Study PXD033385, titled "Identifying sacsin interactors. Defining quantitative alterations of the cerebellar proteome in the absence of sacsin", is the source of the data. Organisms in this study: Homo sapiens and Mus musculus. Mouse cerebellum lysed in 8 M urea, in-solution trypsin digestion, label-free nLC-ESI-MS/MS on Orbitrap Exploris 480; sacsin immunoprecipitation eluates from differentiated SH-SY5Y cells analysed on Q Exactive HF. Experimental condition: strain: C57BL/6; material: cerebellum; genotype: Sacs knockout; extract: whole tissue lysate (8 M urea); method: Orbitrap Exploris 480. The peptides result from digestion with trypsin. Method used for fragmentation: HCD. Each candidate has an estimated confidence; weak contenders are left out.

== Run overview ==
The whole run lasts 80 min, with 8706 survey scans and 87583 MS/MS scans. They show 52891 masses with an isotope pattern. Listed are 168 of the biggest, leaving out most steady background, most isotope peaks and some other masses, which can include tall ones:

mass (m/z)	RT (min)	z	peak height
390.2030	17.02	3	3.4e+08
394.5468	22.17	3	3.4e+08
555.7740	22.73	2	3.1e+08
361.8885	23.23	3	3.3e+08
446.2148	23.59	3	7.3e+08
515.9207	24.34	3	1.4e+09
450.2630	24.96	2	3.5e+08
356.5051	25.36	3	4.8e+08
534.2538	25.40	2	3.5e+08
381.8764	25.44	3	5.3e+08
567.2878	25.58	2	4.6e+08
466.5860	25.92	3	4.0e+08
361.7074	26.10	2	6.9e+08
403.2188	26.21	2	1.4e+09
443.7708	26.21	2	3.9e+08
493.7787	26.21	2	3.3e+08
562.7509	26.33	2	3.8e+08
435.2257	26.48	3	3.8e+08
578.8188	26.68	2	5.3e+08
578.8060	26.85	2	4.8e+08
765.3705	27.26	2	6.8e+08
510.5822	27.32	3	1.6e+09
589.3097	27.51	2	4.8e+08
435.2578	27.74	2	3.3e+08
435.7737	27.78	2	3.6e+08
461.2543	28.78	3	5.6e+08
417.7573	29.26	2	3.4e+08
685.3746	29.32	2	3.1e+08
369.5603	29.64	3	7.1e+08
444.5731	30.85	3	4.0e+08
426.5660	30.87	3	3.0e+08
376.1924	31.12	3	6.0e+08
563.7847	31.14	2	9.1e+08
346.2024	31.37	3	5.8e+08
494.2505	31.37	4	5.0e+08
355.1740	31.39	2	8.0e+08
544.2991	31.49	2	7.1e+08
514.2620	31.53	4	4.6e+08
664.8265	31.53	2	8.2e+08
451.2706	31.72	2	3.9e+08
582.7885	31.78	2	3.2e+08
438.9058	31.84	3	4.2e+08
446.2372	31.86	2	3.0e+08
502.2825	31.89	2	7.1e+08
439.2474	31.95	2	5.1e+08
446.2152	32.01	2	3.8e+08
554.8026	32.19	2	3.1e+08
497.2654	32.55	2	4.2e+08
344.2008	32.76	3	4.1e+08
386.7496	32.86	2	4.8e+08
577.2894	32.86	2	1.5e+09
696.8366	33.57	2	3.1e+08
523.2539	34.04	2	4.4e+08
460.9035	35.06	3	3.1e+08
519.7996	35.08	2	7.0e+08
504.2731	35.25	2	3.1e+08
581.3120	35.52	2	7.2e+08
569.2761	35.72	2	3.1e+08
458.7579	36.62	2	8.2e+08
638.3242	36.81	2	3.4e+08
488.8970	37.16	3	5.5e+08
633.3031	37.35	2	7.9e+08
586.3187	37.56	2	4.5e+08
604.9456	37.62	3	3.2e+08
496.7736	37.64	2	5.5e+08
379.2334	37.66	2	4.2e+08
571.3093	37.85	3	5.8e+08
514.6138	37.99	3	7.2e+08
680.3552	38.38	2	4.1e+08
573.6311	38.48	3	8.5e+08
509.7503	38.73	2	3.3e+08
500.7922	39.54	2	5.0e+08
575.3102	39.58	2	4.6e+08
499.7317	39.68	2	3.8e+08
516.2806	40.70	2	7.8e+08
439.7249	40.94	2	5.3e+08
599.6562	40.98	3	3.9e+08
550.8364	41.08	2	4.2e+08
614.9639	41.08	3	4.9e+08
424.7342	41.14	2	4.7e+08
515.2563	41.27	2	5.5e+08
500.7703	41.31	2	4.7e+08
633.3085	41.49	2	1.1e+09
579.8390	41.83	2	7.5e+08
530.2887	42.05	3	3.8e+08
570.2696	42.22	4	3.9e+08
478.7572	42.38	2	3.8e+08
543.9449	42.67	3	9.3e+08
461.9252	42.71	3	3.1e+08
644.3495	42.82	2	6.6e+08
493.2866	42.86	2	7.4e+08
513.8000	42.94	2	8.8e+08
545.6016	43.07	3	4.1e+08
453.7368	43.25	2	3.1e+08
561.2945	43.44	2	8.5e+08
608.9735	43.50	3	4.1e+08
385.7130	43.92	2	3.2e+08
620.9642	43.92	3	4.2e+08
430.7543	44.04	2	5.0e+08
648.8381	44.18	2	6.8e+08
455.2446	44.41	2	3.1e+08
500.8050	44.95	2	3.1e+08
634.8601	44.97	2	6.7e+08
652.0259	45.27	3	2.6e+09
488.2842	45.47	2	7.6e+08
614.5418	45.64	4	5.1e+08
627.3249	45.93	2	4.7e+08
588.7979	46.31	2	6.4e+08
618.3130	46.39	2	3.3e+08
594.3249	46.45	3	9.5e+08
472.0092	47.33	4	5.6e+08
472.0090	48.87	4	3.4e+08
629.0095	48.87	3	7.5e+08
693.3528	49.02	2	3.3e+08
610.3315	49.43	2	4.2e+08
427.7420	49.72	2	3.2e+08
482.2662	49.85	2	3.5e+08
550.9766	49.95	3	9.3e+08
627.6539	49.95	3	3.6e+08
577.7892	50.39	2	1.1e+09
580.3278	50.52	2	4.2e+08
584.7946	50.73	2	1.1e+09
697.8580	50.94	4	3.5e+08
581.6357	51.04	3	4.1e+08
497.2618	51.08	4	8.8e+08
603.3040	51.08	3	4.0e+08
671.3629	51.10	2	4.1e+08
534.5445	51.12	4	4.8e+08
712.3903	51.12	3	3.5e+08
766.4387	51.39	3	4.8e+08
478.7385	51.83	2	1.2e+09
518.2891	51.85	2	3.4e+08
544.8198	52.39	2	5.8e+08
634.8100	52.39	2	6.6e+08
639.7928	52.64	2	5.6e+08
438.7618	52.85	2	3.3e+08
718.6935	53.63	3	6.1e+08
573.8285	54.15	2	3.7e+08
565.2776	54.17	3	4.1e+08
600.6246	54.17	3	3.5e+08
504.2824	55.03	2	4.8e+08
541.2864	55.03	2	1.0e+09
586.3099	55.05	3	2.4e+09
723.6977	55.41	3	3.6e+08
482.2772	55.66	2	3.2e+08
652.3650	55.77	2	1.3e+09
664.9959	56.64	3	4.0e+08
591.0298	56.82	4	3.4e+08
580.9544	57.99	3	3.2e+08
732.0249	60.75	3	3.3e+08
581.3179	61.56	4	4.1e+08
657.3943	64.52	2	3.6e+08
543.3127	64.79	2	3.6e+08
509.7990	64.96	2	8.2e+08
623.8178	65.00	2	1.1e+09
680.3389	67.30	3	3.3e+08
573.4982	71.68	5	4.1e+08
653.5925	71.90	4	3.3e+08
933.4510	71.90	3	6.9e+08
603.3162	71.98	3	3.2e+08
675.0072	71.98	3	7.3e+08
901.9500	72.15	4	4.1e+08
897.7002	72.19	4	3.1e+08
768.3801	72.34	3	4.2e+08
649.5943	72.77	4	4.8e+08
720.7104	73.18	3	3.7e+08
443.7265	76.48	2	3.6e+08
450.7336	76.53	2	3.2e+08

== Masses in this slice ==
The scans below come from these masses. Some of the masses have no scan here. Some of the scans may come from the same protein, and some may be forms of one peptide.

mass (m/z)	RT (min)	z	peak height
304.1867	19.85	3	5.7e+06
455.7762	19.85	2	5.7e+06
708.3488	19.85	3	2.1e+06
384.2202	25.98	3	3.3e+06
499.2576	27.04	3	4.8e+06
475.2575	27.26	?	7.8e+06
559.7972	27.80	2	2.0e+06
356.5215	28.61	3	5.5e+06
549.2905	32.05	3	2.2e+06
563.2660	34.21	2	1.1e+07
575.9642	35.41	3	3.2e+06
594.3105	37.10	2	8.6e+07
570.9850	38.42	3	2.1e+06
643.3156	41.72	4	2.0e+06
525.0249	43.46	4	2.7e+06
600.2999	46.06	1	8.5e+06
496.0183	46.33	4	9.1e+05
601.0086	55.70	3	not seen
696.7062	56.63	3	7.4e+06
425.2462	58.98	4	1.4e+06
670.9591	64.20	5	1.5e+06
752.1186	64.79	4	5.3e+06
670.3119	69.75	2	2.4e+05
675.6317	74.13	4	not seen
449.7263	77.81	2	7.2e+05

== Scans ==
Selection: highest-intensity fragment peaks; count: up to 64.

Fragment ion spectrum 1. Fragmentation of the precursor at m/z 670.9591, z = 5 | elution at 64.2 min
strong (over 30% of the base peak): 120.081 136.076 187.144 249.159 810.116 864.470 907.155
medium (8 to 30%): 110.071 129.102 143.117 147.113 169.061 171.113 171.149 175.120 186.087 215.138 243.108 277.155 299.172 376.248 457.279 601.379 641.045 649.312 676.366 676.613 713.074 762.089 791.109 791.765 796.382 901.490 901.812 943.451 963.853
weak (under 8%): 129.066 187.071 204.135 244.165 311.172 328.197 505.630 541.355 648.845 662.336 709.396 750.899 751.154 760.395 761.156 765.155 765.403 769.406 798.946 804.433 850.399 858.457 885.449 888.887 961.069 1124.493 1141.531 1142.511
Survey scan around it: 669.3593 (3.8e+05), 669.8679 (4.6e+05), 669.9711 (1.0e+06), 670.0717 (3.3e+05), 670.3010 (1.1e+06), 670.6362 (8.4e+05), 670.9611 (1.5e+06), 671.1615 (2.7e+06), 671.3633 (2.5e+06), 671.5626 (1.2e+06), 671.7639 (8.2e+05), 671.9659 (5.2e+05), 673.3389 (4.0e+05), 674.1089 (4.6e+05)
Ion assignments:
110.071	imm(H)
120.081	imm(F)
136.076	imm(Y)
143.117	int(LG-CO)
171.113	int(LG)
175.120	y1
186.087	int(GQ)
243.108	int(GQG)
249.159	a2
277.155	b2
299.172	int(LGQ)
376.248	y6++
505.630	y13+++
541.355	y4
601.379	y10++
641.045	y16+++
713.074	y18+++
760.395	b7
762.089	y19+++
791.109	y20+++
810.116	y21+++
864.470	y22+++
907.155	y23+++
961.069	y16++
963.853	y25+++
Shortlist:
1. YLGQGLQYGSFTDLRHPTDLLSHPLPLRR 0.99
From: Protein bassoon (Bsn, O88737)

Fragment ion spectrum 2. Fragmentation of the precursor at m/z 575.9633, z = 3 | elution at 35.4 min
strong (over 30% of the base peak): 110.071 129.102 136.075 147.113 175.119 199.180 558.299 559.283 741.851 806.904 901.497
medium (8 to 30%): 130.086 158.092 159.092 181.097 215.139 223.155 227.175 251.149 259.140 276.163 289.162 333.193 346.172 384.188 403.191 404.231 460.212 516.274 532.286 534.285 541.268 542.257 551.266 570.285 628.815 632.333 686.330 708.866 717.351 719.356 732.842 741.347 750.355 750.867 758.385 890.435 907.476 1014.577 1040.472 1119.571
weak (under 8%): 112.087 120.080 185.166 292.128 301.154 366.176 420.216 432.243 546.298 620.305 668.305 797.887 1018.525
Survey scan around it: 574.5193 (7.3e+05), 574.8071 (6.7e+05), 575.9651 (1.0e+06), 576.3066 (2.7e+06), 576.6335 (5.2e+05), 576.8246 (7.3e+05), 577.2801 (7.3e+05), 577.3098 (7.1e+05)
Ion assignments:
110.071	imm(H)
129.102	y1-H2O
130.086	y1-NH3
147.113	y1
159.092	imm(W)
199.180	a2
227.175	b2
333.193	y2
346.172	b6-NH3++
404.231	y3
570.285	precursor-NH3+++
620.305	y10-NH3++
628.815	y10++
632.333	y5
686.330	y11++
741.347	y12-H2O++
741.851	y12-NH3++
750.355	y12++
797.887	y13-H2O++
806.904	y13++
890.435	y7
1018.525	y8
1119.571	y9
Shortlist:
1. LLQDHTKEELDAWK 0.99
From: von Willebrand factor A domain-containing protein 8 (Vwa8, Q8CC88)

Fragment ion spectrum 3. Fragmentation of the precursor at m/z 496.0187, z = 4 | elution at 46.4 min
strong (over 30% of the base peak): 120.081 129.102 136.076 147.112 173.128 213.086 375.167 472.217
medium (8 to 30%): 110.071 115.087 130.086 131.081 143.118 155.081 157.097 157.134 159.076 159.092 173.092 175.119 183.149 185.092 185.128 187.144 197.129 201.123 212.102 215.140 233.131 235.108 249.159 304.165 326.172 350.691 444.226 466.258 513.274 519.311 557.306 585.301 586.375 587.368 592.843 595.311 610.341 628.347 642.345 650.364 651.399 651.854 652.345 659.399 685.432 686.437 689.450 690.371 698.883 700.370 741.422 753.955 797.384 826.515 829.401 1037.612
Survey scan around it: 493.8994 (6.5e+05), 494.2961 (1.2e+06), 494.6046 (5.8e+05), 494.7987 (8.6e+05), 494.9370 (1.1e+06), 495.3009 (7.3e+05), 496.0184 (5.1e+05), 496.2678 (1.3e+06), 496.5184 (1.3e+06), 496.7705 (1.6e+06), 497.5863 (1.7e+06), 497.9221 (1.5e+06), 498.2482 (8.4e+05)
Ion assignments:
110.071	imm(H)
120.081	imm(F)
129.102	y1-H2O
130.086	y1-NH3
136.076	imm(Y)
147.112	y1
155.081	int(PG)
173.128	int(SL-CO)
185.092	int(PD-CO)
187.144	int(LT-CO)
197.129	int(LT-H2O)
201.123	int(SL)
212.102	int(PN)
213.086	int(PD)
215.140	int(LT)
233.131	a2
326.172	int(LPD)
375.167	b4
444.226	a5
466.258	y12+++
472.217	b5
519.311	y9++
557.306	a6
585.301	b6
592.843	y10++
689.450	y6
690.371	y12-NH3++
698.883	y12++
797.384	b8
826.515	y7
1037.612	y9
Shortlist:
1. YPGGPLPDFPNHSLTLKK 0.98
From: Adhesion G protein-coupled receptor B1 (Adgrb1, Q3UHD1)

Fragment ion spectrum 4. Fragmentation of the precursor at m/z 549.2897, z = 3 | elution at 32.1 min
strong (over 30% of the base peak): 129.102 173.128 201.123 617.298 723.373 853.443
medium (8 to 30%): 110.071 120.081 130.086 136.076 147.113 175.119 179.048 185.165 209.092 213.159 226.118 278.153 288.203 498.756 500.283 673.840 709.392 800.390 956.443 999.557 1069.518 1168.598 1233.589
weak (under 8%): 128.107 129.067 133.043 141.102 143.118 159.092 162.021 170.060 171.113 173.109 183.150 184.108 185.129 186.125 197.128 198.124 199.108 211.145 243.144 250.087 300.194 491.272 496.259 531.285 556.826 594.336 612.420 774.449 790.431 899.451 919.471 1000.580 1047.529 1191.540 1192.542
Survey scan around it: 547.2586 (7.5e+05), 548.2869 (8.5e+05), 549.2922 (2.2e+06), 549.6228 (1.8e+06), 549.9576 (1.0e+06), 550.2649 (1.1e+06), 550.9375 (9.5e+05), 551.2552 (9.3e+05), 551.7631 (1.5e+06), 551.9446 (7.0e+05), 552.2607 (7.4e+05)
Ion assignments:
129.102	y1-H2O
130.086	y1-NH3
143.118	int(IG-CO)
147.113	y1
171.113	int(IG)
173.128	a2
185.165	int(VI-CO)
201.123	b2
213.159	int(VI)
278.153	y2
300.194	b3
617.298	y10++
673.840	y11++
709.392	b7-H2O
723.373	y12++
790.431	y6
919.471	y7
1047.529	y8
1233.589	y10
Shortlist:
1. TVVIGEQEQRIDMK 0.99
From: Protein prune homolog 2 (Prune2, Q52KR3)

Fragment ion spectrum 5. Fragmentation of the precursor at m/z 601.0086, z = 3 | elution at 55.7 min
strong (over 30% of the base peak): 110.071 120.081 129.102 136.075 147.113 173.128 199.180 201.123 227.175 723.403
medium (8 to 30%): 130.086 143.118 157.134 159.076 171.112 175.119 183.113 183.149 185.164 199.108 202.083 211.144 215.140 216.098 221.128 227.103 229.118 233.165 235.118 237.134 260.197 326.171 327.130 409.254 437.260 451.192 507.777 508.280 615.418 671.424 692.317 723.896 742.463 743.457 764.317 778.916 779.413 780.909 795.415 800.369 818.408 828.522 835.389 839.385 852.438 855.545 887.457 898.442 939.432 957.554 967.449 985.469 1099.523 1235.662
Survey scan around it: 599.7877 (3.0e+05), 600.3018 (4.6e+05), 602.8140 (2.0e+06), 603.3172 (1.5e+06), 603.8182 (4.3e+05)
Ion assignments:
129.102	y1-H2O
130.086	y1-NH3
136.075	imm(Y)
147.113	y1
199.180	a2
227.175	b2
326.171	int(PLD)
615.418	y5
723.403	y12++
778.916	y13-H2O++
779.413	y13-NH3++
828.522	y7
1235.662	y10
Shortlist:
1. LIEPLDYENVIVQKK 0.99
From: Dedicator of cytokinesis protein 9 (Dock9, Q8BIK4)

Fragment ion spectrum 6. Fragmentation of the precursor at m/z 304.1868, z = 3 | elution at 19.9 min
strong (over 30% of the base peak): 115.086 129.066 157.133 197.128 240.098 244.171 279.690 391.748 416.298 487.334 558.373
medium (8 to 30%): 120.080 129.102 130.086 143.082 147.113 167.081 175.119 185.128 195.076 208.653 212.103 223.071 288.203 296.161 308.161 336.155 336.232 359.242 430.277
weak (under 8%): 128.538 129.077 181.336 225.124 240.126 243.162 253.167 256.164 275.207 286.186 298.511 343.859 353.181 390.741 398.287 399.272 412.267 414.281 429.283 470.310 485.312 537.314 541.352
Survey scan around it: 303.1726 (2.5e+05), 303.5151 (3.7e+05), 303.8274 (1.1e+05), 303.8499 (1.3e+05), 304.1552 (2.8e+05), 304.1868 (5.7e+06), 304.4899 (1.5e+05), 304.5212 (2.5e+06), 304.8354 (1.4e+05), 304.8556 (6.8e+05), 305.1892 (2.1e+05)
Ion assignments:
115.086	int(AA-CO)
129.102	y1-H2O
130.086	y1-NH3
143.082	int(AA)
147.113	y1
157.133	int(AL-CO)
185.128	int(AL)
197.128	a2
208.653	y3++
225.124	b2
244.171	y4++
256.164	int(AAL)
279.690	y5++
286.186	y2-NH3
298.511	precursor-NH3+++
336.155	b3-NH3
353.181	b3
391.748	y7-NH3++
398.287	y3-H2O
399.272	y3-NH3
412.267	int(AALR)
416.298	y3
470.310	y4-NH3
487.334	y4
558.373	y5
Shortlist:
1. [Gln->pyro-Glu]-QIQAALRK 0.99
From: Olfactory receptor MOR20-1 (Olfr614, Q8VH02)

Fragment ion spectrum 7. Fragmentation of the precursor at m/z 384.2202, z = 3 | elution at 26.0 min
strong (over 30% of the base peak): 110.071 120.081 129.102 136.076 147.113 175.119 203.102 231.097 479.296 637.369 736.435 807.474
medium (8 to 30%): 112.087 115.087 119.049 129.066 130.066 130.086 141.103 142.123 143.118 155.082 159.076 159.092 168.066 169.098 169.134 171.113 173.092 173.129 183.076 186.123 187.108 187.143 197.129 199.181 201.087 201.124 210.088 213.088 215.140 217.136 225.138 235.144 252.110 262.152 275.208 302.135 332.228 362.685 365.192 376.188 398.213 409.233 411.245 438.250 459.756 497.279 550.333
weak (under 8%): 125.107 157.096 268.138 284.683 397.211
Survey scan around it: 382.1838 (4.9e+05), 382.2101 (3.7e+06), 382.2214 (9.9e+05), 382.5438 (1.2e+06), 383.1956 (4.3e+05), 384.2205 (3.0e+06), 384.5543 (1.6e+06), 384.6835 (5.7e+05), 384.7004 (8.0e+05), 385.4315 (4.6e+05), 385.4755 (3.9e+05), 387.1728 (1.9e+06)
Ion assignments:
120.081	imm(F)
129.102	y1-H2O
130.086	y1-NH3
147.113	y1
187.143	a2
197.129	b2-H2O
215.140	b2
275.208	y2
302.135	int(TEA)
332.228	y3
397.211	b4-H2O
459.756	y9-H2O++
479.296	y4
550.333	y5
637.369	y6
736.435	y7
807.474	y8
Shortlist:
1. LTEAVSAFGKK 0.99
From: Protein bassoon (Bsn, O88737)

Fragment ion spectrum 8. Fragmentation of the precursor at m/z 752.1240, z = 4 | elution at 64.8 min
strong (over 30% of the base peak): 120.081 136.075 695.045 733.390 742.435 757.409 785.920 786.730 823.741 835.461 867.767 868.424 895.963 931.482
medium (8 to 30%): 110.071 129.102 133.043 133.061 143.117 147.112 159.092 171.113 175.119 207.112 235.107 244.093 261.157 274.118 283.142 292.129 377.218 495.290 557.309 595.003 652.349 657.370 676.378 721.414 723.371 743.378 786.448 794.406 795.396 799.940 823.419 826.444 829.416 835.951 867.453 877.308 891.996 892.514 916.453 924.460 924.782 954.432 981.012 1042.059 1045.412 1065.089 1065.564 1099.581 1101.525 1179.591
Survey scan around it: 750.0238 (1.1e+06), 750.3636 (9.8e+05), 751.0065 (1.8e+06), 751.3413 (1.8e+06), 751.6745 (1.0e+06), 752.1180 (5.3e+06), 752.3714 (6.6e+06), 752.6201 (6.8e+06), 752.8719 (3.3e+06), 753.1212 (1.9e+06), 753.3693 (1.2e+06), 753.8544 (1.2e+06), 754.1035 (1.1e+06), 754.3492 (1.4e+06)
Ion assignments:
120.081	imm(F)
133.043	imm(C(cam))
159.092	imm(W)
175.119	y1
207.112	a2
235.107	b2
244.093	int(ADG)
274.118	b3-H2O
292.129	b3
495.290	y13+++
557.309	y15+++
595.003	y16+++
695.045	y19+++
733.390	y20+++
742.435	y13++
786.730	y21+++
799.940	y14++
829.416	y22+++
835.461	y15++
867.767	y23+++
891.996	y16++
924.460	y25+++
1042.059	y19++
1099.581	y20++
1179.591	y21++
Shortlist:
1. FSGLDQC[Carbamidomethyl]DGGWLADGSVRFPITTPRPR 0.90
From: Hyaluronan and proteoglycan link protein 2 (Hapln2, Q9ESM3)
Another precursor seems to contribute: SAYPGQITSNMFC[Carbamidomethyl]AGYLEGGK [z=3] - y1 147.112, y3 261.157, y7 723.371, y8 794.406, y9 954.432

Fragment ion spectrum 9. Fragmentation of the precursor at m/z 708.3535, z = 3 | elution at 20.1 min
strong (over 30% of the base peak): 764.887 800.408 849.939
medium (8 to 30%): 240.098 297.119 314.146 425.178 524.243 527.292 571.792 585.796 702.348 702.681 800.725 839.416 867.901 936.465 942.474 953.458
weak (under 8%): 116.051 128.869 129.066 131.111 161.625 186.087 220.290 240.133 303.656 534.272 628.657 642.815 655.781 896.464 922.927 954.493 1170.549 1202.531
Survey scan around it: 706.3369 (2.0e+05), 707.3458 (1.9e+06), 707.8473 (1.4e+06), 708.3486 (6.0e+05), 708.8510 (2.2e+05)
Ion assignments:
129.066	int(AG)
186.087	int(QG)
240.098	b2
297.119	b3
314.146	int(QGQ)
425.178	b4
524.243	b5
527.292	y5
585.796	b12++
628.657	y20+++
642.815	b14++
702.348	precursor-H2O+++
702.681	precursor-NH3+++
764.887	y16++
800.408	y17++
849.939	y18++
896.464	y9
936.465	b10
942.474	y20++
1170.549	y12-NH3
Shortlist:
1. [Gln->pyro-Glu]-QQGQVAGARGPHGGPSQPTGPR 0.90
From: Protein bassoon (Bsn, O88737)

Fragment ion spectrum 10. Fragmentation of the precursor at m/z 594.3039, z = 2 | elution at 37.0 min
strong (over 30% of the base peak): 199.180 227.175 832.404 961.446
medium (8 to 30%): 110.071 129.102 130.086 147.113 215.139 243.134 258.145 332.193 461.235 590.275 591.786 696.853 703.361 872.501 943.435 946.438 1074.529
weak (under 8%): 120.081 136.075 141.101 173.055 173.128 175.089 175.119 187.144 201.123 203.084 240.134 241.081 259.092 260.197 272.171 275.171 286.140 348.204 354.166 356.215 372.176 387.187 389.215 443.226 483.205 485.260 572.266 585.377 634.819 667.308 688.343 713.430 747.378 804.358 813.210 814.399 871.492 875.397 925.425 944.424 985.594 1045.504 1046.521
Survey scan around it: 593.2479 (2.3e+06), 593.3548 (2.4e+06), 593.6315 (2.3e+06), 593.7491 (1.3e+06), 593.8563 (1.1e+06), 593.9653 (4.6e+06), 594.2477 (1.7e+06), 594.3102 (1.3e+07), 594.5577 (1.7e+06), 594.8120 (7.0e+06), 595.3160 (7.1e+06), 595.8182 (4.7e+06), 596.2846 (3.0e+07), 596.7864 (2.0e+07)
Ion assignments:
175.119	y1
199.180	a2
227.175	b2
356.215	b3
443.226	b7++
485.260	b4
703.361	y5
814.399	y6-H2O
832.404	y6
943.435	y7-H2O
944.424	y7-NH3
961.446	y7
1074.529	y8
Shortlist:
1. LLEEERDQR 0.95
From: Golgb1 protein (Golgb1, B2RWW2)

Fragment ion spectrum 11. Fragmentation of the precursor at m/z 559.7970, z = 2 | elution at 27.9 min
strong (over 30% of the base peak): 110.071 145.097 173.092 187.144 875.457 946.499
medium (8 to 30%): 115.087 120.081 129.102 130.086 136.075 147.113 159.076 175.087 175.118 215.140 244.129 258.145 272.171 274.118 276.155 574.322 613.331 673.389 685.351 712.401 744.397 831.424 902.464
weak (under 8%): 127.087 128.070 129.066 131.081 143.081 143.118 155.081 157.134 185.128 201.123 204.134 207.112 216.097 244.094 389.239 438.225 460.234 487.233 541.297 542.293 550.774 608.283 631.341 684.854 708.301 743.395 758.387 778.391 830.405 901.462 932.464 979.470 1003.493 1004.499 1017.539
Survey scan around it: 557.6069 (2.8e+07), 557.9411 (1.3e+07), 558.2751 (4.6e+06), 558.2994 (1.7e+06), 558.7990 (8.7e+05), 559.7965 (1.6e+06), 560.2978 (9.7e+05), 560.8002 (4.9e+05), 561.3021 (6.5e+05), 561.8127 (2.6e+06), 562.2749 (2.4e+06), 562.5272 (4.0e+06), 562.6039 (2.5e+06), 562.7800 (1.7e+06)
Ion assignments:
129.102	y1-H2O
130.086	y1-NH3
145.097	a2
147.113	y1
155.081	b2-H2O
173.092	b2
244.129	b3
258.145	y2-H2O
276.155	y2
389.239	y3
487.233	int(INQM)
875.457	y7
946.499	y8
1017.539	y9
Shortlist:
1. TAAINQMLEK 0.99
From: Isoform 4 of Dynein axonemal heavy chain 14 (DNAH14, Q0VDD8-4, Homo sapiens)

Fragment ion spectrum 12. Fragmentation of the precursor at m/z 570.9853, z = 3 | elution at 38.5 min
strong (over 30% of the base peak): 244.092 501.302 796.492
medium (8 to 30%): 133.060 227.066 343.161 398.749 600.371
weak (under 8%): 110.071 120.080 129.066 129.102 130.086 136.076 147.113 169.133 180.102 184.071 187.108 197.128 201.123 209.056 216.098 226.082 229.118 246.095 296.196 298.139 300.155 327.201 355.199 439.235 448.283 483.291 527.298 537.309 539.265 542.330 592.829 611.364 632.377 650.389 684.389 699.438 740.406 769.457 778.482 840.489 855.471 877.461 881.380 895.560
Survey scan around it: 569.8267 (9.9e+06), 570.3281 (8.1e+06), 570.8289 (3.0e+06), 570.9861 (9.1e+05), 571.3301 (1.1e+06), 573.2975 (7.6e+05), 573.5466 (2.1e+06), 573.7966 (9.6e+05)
Ion assignments:
110.071	imm(H)
136.076	imm(Y)
439.235	y7++
527.298	b4
592.829	y10++
611.364	y5
740.406	y6
877.461	y7
Shortlist:
1. HYLLPPIHEVIHSR 0.45
From: Hyaluronan and proteoglycan link protein 2 (Hapln2, Q9ESM3), if the peptide is right

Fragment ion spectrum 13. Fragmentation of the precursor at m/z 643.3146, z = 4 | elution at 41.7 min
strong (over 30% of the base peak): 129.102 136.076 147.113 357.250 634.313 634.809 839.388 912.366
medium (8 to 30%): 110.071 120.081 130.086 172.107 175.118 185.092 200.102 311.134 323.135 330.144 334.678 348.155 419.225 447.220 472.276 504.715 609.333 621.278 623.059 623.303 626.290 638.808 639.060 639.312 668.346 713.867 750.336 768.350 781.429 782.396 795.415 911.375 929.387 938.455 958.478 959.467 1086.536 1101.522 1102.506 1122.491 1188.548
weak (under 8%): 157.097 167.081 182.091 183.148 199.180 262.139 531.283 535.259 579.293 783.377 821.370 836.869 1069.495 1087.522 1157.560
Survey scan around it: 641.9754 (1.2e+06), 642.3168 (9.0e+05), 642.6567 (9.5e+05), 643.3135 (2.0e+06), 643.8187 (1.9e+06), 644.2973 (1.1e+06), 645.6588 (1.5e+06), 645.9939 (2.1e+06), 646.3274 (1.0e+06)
Ion assignments:
110.071	imm(H)
136.076	imm(Y)
175.118	y1
323.135	b3-NH3
334.678	y5++
531.283	y4
621.278	b11++
638.808	precursor-H2O++++
639.060	precursor-NH3++++
639.312	b6
668.346	y5
713.867	y12++
781.429	y6
782.396	y20+++
795.415	b7
836.869	b15-H2O++
Shortlist:
1. QPNLADRDSM[Oxidation]PYTNAVIHEVQR 0.90
From: unspecific monooxygenase (Cyp2j9, Q9CRQ9)

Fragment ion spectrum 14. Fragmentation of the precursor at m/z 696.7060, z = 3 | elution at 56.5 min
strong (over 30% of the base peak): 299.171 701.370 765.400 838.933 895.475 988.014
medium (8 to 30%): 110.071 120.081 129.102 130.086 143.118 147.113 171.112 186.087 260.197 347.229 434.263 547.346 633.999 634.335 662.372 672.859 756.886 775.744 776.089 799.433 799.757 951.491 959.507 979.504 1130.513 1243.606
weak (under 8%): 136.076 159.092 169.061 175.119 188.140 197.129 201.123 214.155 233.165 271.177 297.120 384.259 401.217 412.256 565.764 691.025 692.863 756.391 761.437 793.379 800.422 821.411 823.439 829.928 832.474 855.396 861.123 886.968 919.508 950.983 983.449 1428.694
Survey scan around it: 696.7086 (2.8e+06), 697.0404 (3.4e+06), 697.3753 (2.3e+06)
Ion assignments:
120.081	imm(F)
129.102	y1-H2O
130.086	y1-NH3
143.118	a2
147.113	y1
171.112	b2
186.087	int(GQ)
201.123	int(LS)
260.197	y2
271.177	a3
299.171	b3
347.229	y3
384.259	a4
412.256	b4
434.263	y4
547.346	y5
662.372	y6
672.859	y13++
691.025	precursor-NH3+++
692.863	y14-NH3++
701.370	y14++
756.391	y15-H2O++
756.886	y15-NH3++
761.437	y7
765.400	y15++
823.439	b8-H2O
829.928	y16-H2O++
832.474	y8
838.933	y16++
886.968	y17-NH3++
895.475	y17++
919.508	y9
950.983	y18-NH3++
951.491	y18-NH3++ M+1
959.507	y18++
979.504	y19-NH3++
988.014	y19++
Shortlist:
1. LGQLFQGPGRDSAVDLSSLK 0.99
From: Protein bassoon (Bsn, O88737)

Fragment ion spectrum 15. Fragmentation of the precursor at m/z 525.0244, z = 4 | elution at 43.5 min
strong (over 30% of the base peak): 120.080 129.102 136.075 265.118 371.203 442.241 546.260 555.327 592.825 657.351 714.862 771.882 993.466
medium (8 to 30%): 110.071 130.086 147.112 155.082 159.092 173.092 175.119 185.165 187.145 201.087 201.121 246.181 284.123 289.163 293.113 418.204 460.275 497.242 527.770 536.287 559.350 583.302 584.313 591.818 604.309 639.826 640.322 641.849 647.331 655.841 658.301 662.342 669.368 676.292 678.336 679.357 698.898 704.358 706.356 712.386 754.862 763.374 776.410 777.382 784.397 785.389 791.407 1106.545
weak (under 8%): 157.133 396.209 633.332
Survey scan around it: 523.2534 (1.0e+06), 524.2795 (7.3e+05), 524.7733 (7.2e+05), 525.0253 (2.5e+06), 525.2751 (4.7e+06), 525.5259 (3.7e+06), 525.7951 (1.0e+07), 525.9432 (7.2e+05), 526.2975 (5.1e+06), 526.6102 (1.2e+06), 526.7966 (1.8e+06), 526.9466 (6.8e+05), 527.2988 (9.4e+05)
Ion assignments:
120.080	b2-NH3++
175.119	y1
265.118	y4-NH3++
289.163	y2
371.203	b3
418.204	y3
442.241	b4
527.770	y8-NH3++
536.287	y8++
546.260	y4
555.327	b5
583.302	b10-NH3++
584.313	y9-NH3++
591.818	b10++
592.825	y9++
647.331	b11-NH3++
655.841	b11++
657.351	y10++
669.368	b6
706.356	y11-NH3++
712.386	b12++
714.862	y11++
763.374	y12-NH3++
771.882	y12++
776.410	b13++
784.397	b7
Shortlist:
1. RVDALNDEIRQLQQENR 0.99
From: Structural maintenance of chromosomes protein 3 (Smc3, Q9CW03)

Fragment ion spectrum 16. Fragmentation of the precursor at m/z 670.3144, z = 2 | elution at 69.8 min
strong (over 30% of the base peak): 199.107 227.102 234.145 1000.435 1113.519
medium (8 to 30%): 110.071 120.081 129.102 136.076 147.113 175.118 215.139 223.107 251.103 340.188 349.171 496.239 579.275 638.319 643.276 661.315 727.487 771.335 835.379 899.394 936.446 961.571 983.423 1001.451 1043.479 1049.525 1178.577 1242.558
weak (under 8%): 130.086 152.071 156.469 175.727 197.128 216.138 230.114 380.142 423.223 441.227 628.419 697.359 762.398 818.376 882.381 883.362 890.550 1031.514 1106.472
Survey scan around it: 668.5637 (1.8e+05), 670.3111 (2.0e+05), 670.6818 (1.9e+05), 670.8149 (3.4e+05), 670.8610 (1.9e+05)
Ion assignments:
120.081	imm(F)
129.102	y1-H2O
130.086	y1-NH3
147.113	y1
197.128	int(LT-H2O)
199.107	a2
215.139	int(LT)
216.138	y2-H2O
227.102	b2
230.114	int(TQ)
234.145	y2
340.188	b3
349.171	y3
423.223	b4-H2O
441.227	b4
496.239	y4
579.275	y5-CH4SO
643.276	y5
661.315	precursor-H2O++
697.359	b6
771.335	y6
882.381	y7-NH3
899.394	y7
936.446	y8-CH4SO
983.423	y8-NH3
1000.435	y8
1049.525	y9-CH4SO
1106.472	b9
1113.519	y9
1242.558	y10
Shortlist:
1. PELTQQM[Oxidation]FDSK 0.99
From: Tubulin beta-2A chain (Tubb2a, Q7TMM9) (or a close relative)

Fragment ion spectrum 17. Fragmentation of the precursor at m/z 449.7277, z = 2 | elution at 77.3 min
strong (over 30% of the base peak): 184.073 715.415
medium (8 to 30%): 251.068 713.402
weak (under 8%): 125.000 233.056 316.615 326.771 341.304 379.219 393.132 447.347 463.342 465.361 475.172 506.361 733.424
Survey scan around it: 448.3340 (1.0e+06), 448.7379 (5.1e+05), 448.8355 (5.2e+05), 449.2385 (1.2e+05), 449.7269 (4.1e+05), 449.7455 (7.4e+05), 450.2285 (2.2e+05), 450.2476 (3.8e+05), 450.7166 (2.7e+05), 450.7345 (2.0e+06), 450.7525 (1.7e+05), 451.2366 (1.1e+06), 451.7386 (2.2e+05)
Ion assignments: -
Shortlist: no confident match

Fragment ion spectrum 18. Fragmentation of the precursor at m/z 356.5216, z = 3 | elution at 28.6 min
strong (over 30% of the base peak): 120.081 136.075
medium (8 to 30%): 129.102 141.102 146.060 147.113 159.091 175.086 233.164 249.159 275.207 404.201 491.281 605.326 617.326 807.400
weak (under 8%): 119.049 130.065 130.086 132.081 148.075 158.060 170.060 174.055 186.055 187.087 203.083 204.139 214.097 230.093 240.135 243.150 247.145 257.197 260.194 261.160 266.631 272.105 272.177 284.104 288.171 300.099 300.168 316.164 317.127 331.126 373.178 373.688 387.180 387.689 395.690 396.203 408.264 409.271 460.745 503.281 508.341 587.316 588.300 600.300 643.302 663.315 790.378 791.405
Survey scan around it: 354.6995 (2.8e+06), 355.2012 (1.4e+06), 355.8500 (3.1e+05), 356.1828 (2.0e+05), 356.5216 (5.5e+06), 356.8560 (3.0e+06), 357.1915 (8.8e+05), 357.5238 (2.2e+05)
Ion assignments:
120.081	imm(F)
129.102	y1-H2O
130.086	y1-NH3
147.113	y1
233.164	a2
243.150	b2-H2O
261.160	b2
300.168	y3-H2O
395.690	b7-NH3++
404.201	b7++
460.745	y8++
790.378	b7-NH3
807.400	b7
Shortlist:
1. FITEKMGNK 0.80
From: Isoform 4 of Dynein axonemal heavy chain 14 (DNAH14, Q0VDD8-4, Homo sapiens) (or a close relative), if the peptide is right

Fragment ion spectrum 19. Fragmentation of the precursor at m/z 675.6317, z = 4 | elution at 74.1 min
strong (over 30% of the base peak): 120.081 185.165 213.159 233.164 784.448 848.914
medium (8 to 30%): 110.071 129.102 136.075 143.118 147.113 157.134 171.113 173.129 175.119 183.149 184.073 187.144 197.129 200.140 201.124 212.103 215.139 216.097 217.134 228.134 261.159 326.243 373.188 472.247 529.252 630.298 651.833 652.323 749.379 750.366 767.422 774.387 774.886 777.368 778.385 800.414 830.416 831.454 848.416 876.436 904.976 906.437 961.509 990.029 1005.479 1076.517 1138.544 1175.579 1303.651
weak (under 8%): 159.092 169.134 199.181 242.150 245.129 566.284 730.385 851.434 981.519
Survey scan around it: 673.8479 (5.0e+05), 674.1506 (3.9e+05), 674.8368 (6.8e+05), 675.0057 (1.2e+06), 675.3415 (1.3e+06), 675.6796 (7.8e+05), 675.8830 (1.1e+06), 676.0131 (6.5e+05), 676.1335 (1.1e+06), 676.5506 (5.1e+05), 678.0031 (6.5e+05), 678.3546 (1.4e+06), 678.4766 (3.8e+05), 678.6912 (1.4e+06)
Ion assignments:
110.071	imm(H)
136.075	imm(Y)
175.119	y1
185.165	a2
212.103	int(GGP)
213.159	b2
242.150	int(LAG)
326.243	b3
767.422	y13++
784.448	y6
831.454	y14++
904.976	y15++
961.509	y16++
981.519	y17-NH3++
990.029	y17++
Shortlist:
1. LVLAGGPLGIM[Oxidation]QAVLDHTIPYLHVR 0.75
2. LVLAGGPLGLM[Oxidation]QAVLDHTIPYLHVR 0.15
These differ only by I and L, which have the same mass.
From: Isovaleryl-CoA dehydrogenase, mitochondrial (Ivd, Q9JHI5)
Another precursor seems to contribute: FLSQPFQVAEVFTGHMGK [z=3] - y1 147.113, b2 261.159, y5 529.252, y6 630.298, y7 777.368, y8 876.436, y9 1005.479, y10 1076.517, y11 1175.579, y12 1303.651

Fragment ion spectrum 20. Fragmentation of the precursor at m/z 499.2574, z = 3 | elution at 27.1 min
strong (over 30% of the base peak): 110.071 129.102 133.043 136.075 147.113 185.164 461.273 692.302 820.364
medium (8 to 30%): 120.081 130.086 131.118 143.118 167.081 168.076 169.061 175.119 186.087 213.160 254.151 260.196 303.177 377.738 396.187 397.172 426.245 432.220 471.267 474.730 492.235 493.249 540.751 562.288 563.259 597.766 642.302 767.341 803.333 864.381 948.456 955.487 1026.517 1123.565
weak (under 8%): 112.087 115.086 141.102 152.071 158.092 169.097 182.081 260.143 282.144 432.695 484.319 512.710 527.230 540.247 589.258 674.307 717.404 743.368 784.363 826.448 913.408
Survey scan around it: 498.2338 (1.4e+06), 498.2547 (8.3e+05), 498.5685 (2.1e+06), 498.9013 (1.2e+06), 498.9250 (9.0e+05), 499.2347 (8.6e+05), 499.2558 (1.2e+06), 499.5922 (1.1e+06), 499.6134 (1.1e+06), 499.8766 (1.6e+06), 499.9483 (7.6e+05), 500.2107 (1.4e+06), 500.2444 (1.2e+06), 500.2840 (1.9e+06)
Ion assignments:
110.071	imm(H)
129.102	y1-H2O
130.086	y1-NH3
133.043	imm(C(cam))
147.113	y1
185.164	a2
213.160	b2
260.196	y2
493.249	precursor-H2O+++
562.288	y10++
642.302	y11++
826.448	y7
955.487	y8
1026.517	y9
1123.565	y10
Shortlist:
1. VLC[Carbamidomethyl]PAETNHVDIK 0.99
From: von Willebrand factor A domain-containing protein 8 (Vwa8, Q8CC88)

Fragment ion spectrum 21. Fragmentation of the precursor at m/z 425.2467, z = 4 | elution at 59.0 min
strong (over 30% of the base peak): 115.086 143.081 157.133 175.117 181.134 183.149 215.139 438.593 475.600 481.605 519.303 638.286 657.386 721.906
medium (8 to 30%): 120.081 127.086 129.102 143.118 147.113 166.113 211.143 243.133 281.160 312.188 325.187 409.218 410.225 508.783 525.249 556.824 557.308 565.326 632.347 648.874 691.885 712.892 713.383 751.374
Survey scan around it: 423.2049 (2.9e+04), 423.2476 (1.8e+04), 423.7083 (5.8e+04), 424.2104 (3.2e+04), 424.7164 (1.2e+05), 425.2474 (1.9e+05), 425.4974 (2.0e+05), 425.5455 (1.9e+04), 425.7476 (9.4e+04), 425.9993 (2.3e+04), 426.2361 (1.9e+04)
Ion assignments:
115.086	a2
143.081	b2
166.113	y2++
175.117	y1
215.139	int(LE-CO)
243.133	int(LE)
281.160	y4++
438.593	y11+++
481.605	y12+++
508.783	y8++
519.303	y13+++
565.326	y9++
648.874	y11-NH3++
657.386	y11++
721.906	y12++
Shortlist:
1. AALEALLGRLETERR 0.99
From: Synemin (Synm, Q70IV5)

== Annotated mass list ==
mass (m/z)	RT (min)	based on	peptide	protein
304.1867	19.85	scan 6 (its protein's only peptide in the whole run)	[Gln->pyro-Glu]-QIQAALRK	Olfr614 (rests on one peptide)
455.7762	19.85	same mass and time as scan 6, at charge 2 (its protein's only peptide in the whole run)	[Gln->pyro-Glu]-QIQAALRK	Olfr614 (rests on one peptide)
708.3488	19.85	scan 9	[Gln->pyro-Glu]-QQGQVAGARGPHGGPSQPTGPR	Bsn
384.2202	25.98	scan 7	LTEAVSAFGKK	Bsn
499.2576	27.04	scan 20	VLC[Carbamidomethyl]PAETNHVDIK	Vwa8
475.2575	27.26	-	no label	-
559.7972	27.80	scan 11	TAAINQMLEK	DNAH14
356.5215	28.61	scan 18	FITEKMGNK (uncertain)	DNAH14 (or a close relative), if the peptide is right
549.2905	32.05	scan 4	TVVIGEQEQRIDMK	Prune2
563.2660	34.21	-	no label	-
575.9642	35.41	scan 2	LLQDHTKEELDAWK	Vwa8
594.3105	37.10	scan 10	LLEEERDQR	Golgb1
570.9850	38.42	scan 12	HYLLPPIHEVIHSR (only a guess)	Hapln2, if the peptide is right
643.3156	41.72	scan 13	QPNLADRDSM[Oxidation]PYTNAVIHEVQR	Cyp2j9
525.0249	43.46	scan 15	RVDALNDEIRQLQQENR	Smc3
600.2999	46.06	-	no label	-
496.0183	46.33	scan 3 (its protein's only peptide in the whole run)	YPGGPLPDFPNHSLTLKK	Adgrb1 (rests on one peptide)
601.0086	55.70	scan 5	LIEPLDYENVIVQKK	Dock9
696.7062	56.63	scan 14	LGQLFQGPGRDSAVDLSSLK	Bsn
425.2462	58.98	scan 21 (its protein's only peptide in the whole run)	AALEALLGRLETERR	Synm (rests on one peptide)
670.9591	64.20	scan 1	YLGQGLQYGSFTDLRHPTDLLSHPLPLRR	Bsn
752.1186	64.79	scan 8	FSGLDQC[Carbamidomethyl]DGGWLADGSVRFPITTPRPR	Hapln2
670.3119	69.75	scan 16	PELTQQM[Oxidation]FDSK	Tubb2a (or a close relative)
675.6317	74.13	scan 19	LVLAGGPLGIM[Oxidation]QAVLDHTIPYLHVR (I or L uncertain)	Ivd
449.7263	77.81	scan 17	no label	-

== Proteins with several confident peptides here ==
- Scans 1, 7, 9 and 14: 4 peptides of Protein bassoon (Bsn, O88737). These scans cover residues 1211-1232, 2006-2025, 2037-2065 and 3927-3937 of its 3942 residues.
- Scans 2 and 20: 2 peptides of von Willebrand factor A domain-containing protein 8 (Vwa8, Q8CC88). These scans cover residues 214-227 and 1062-1074 of its 1905 residues.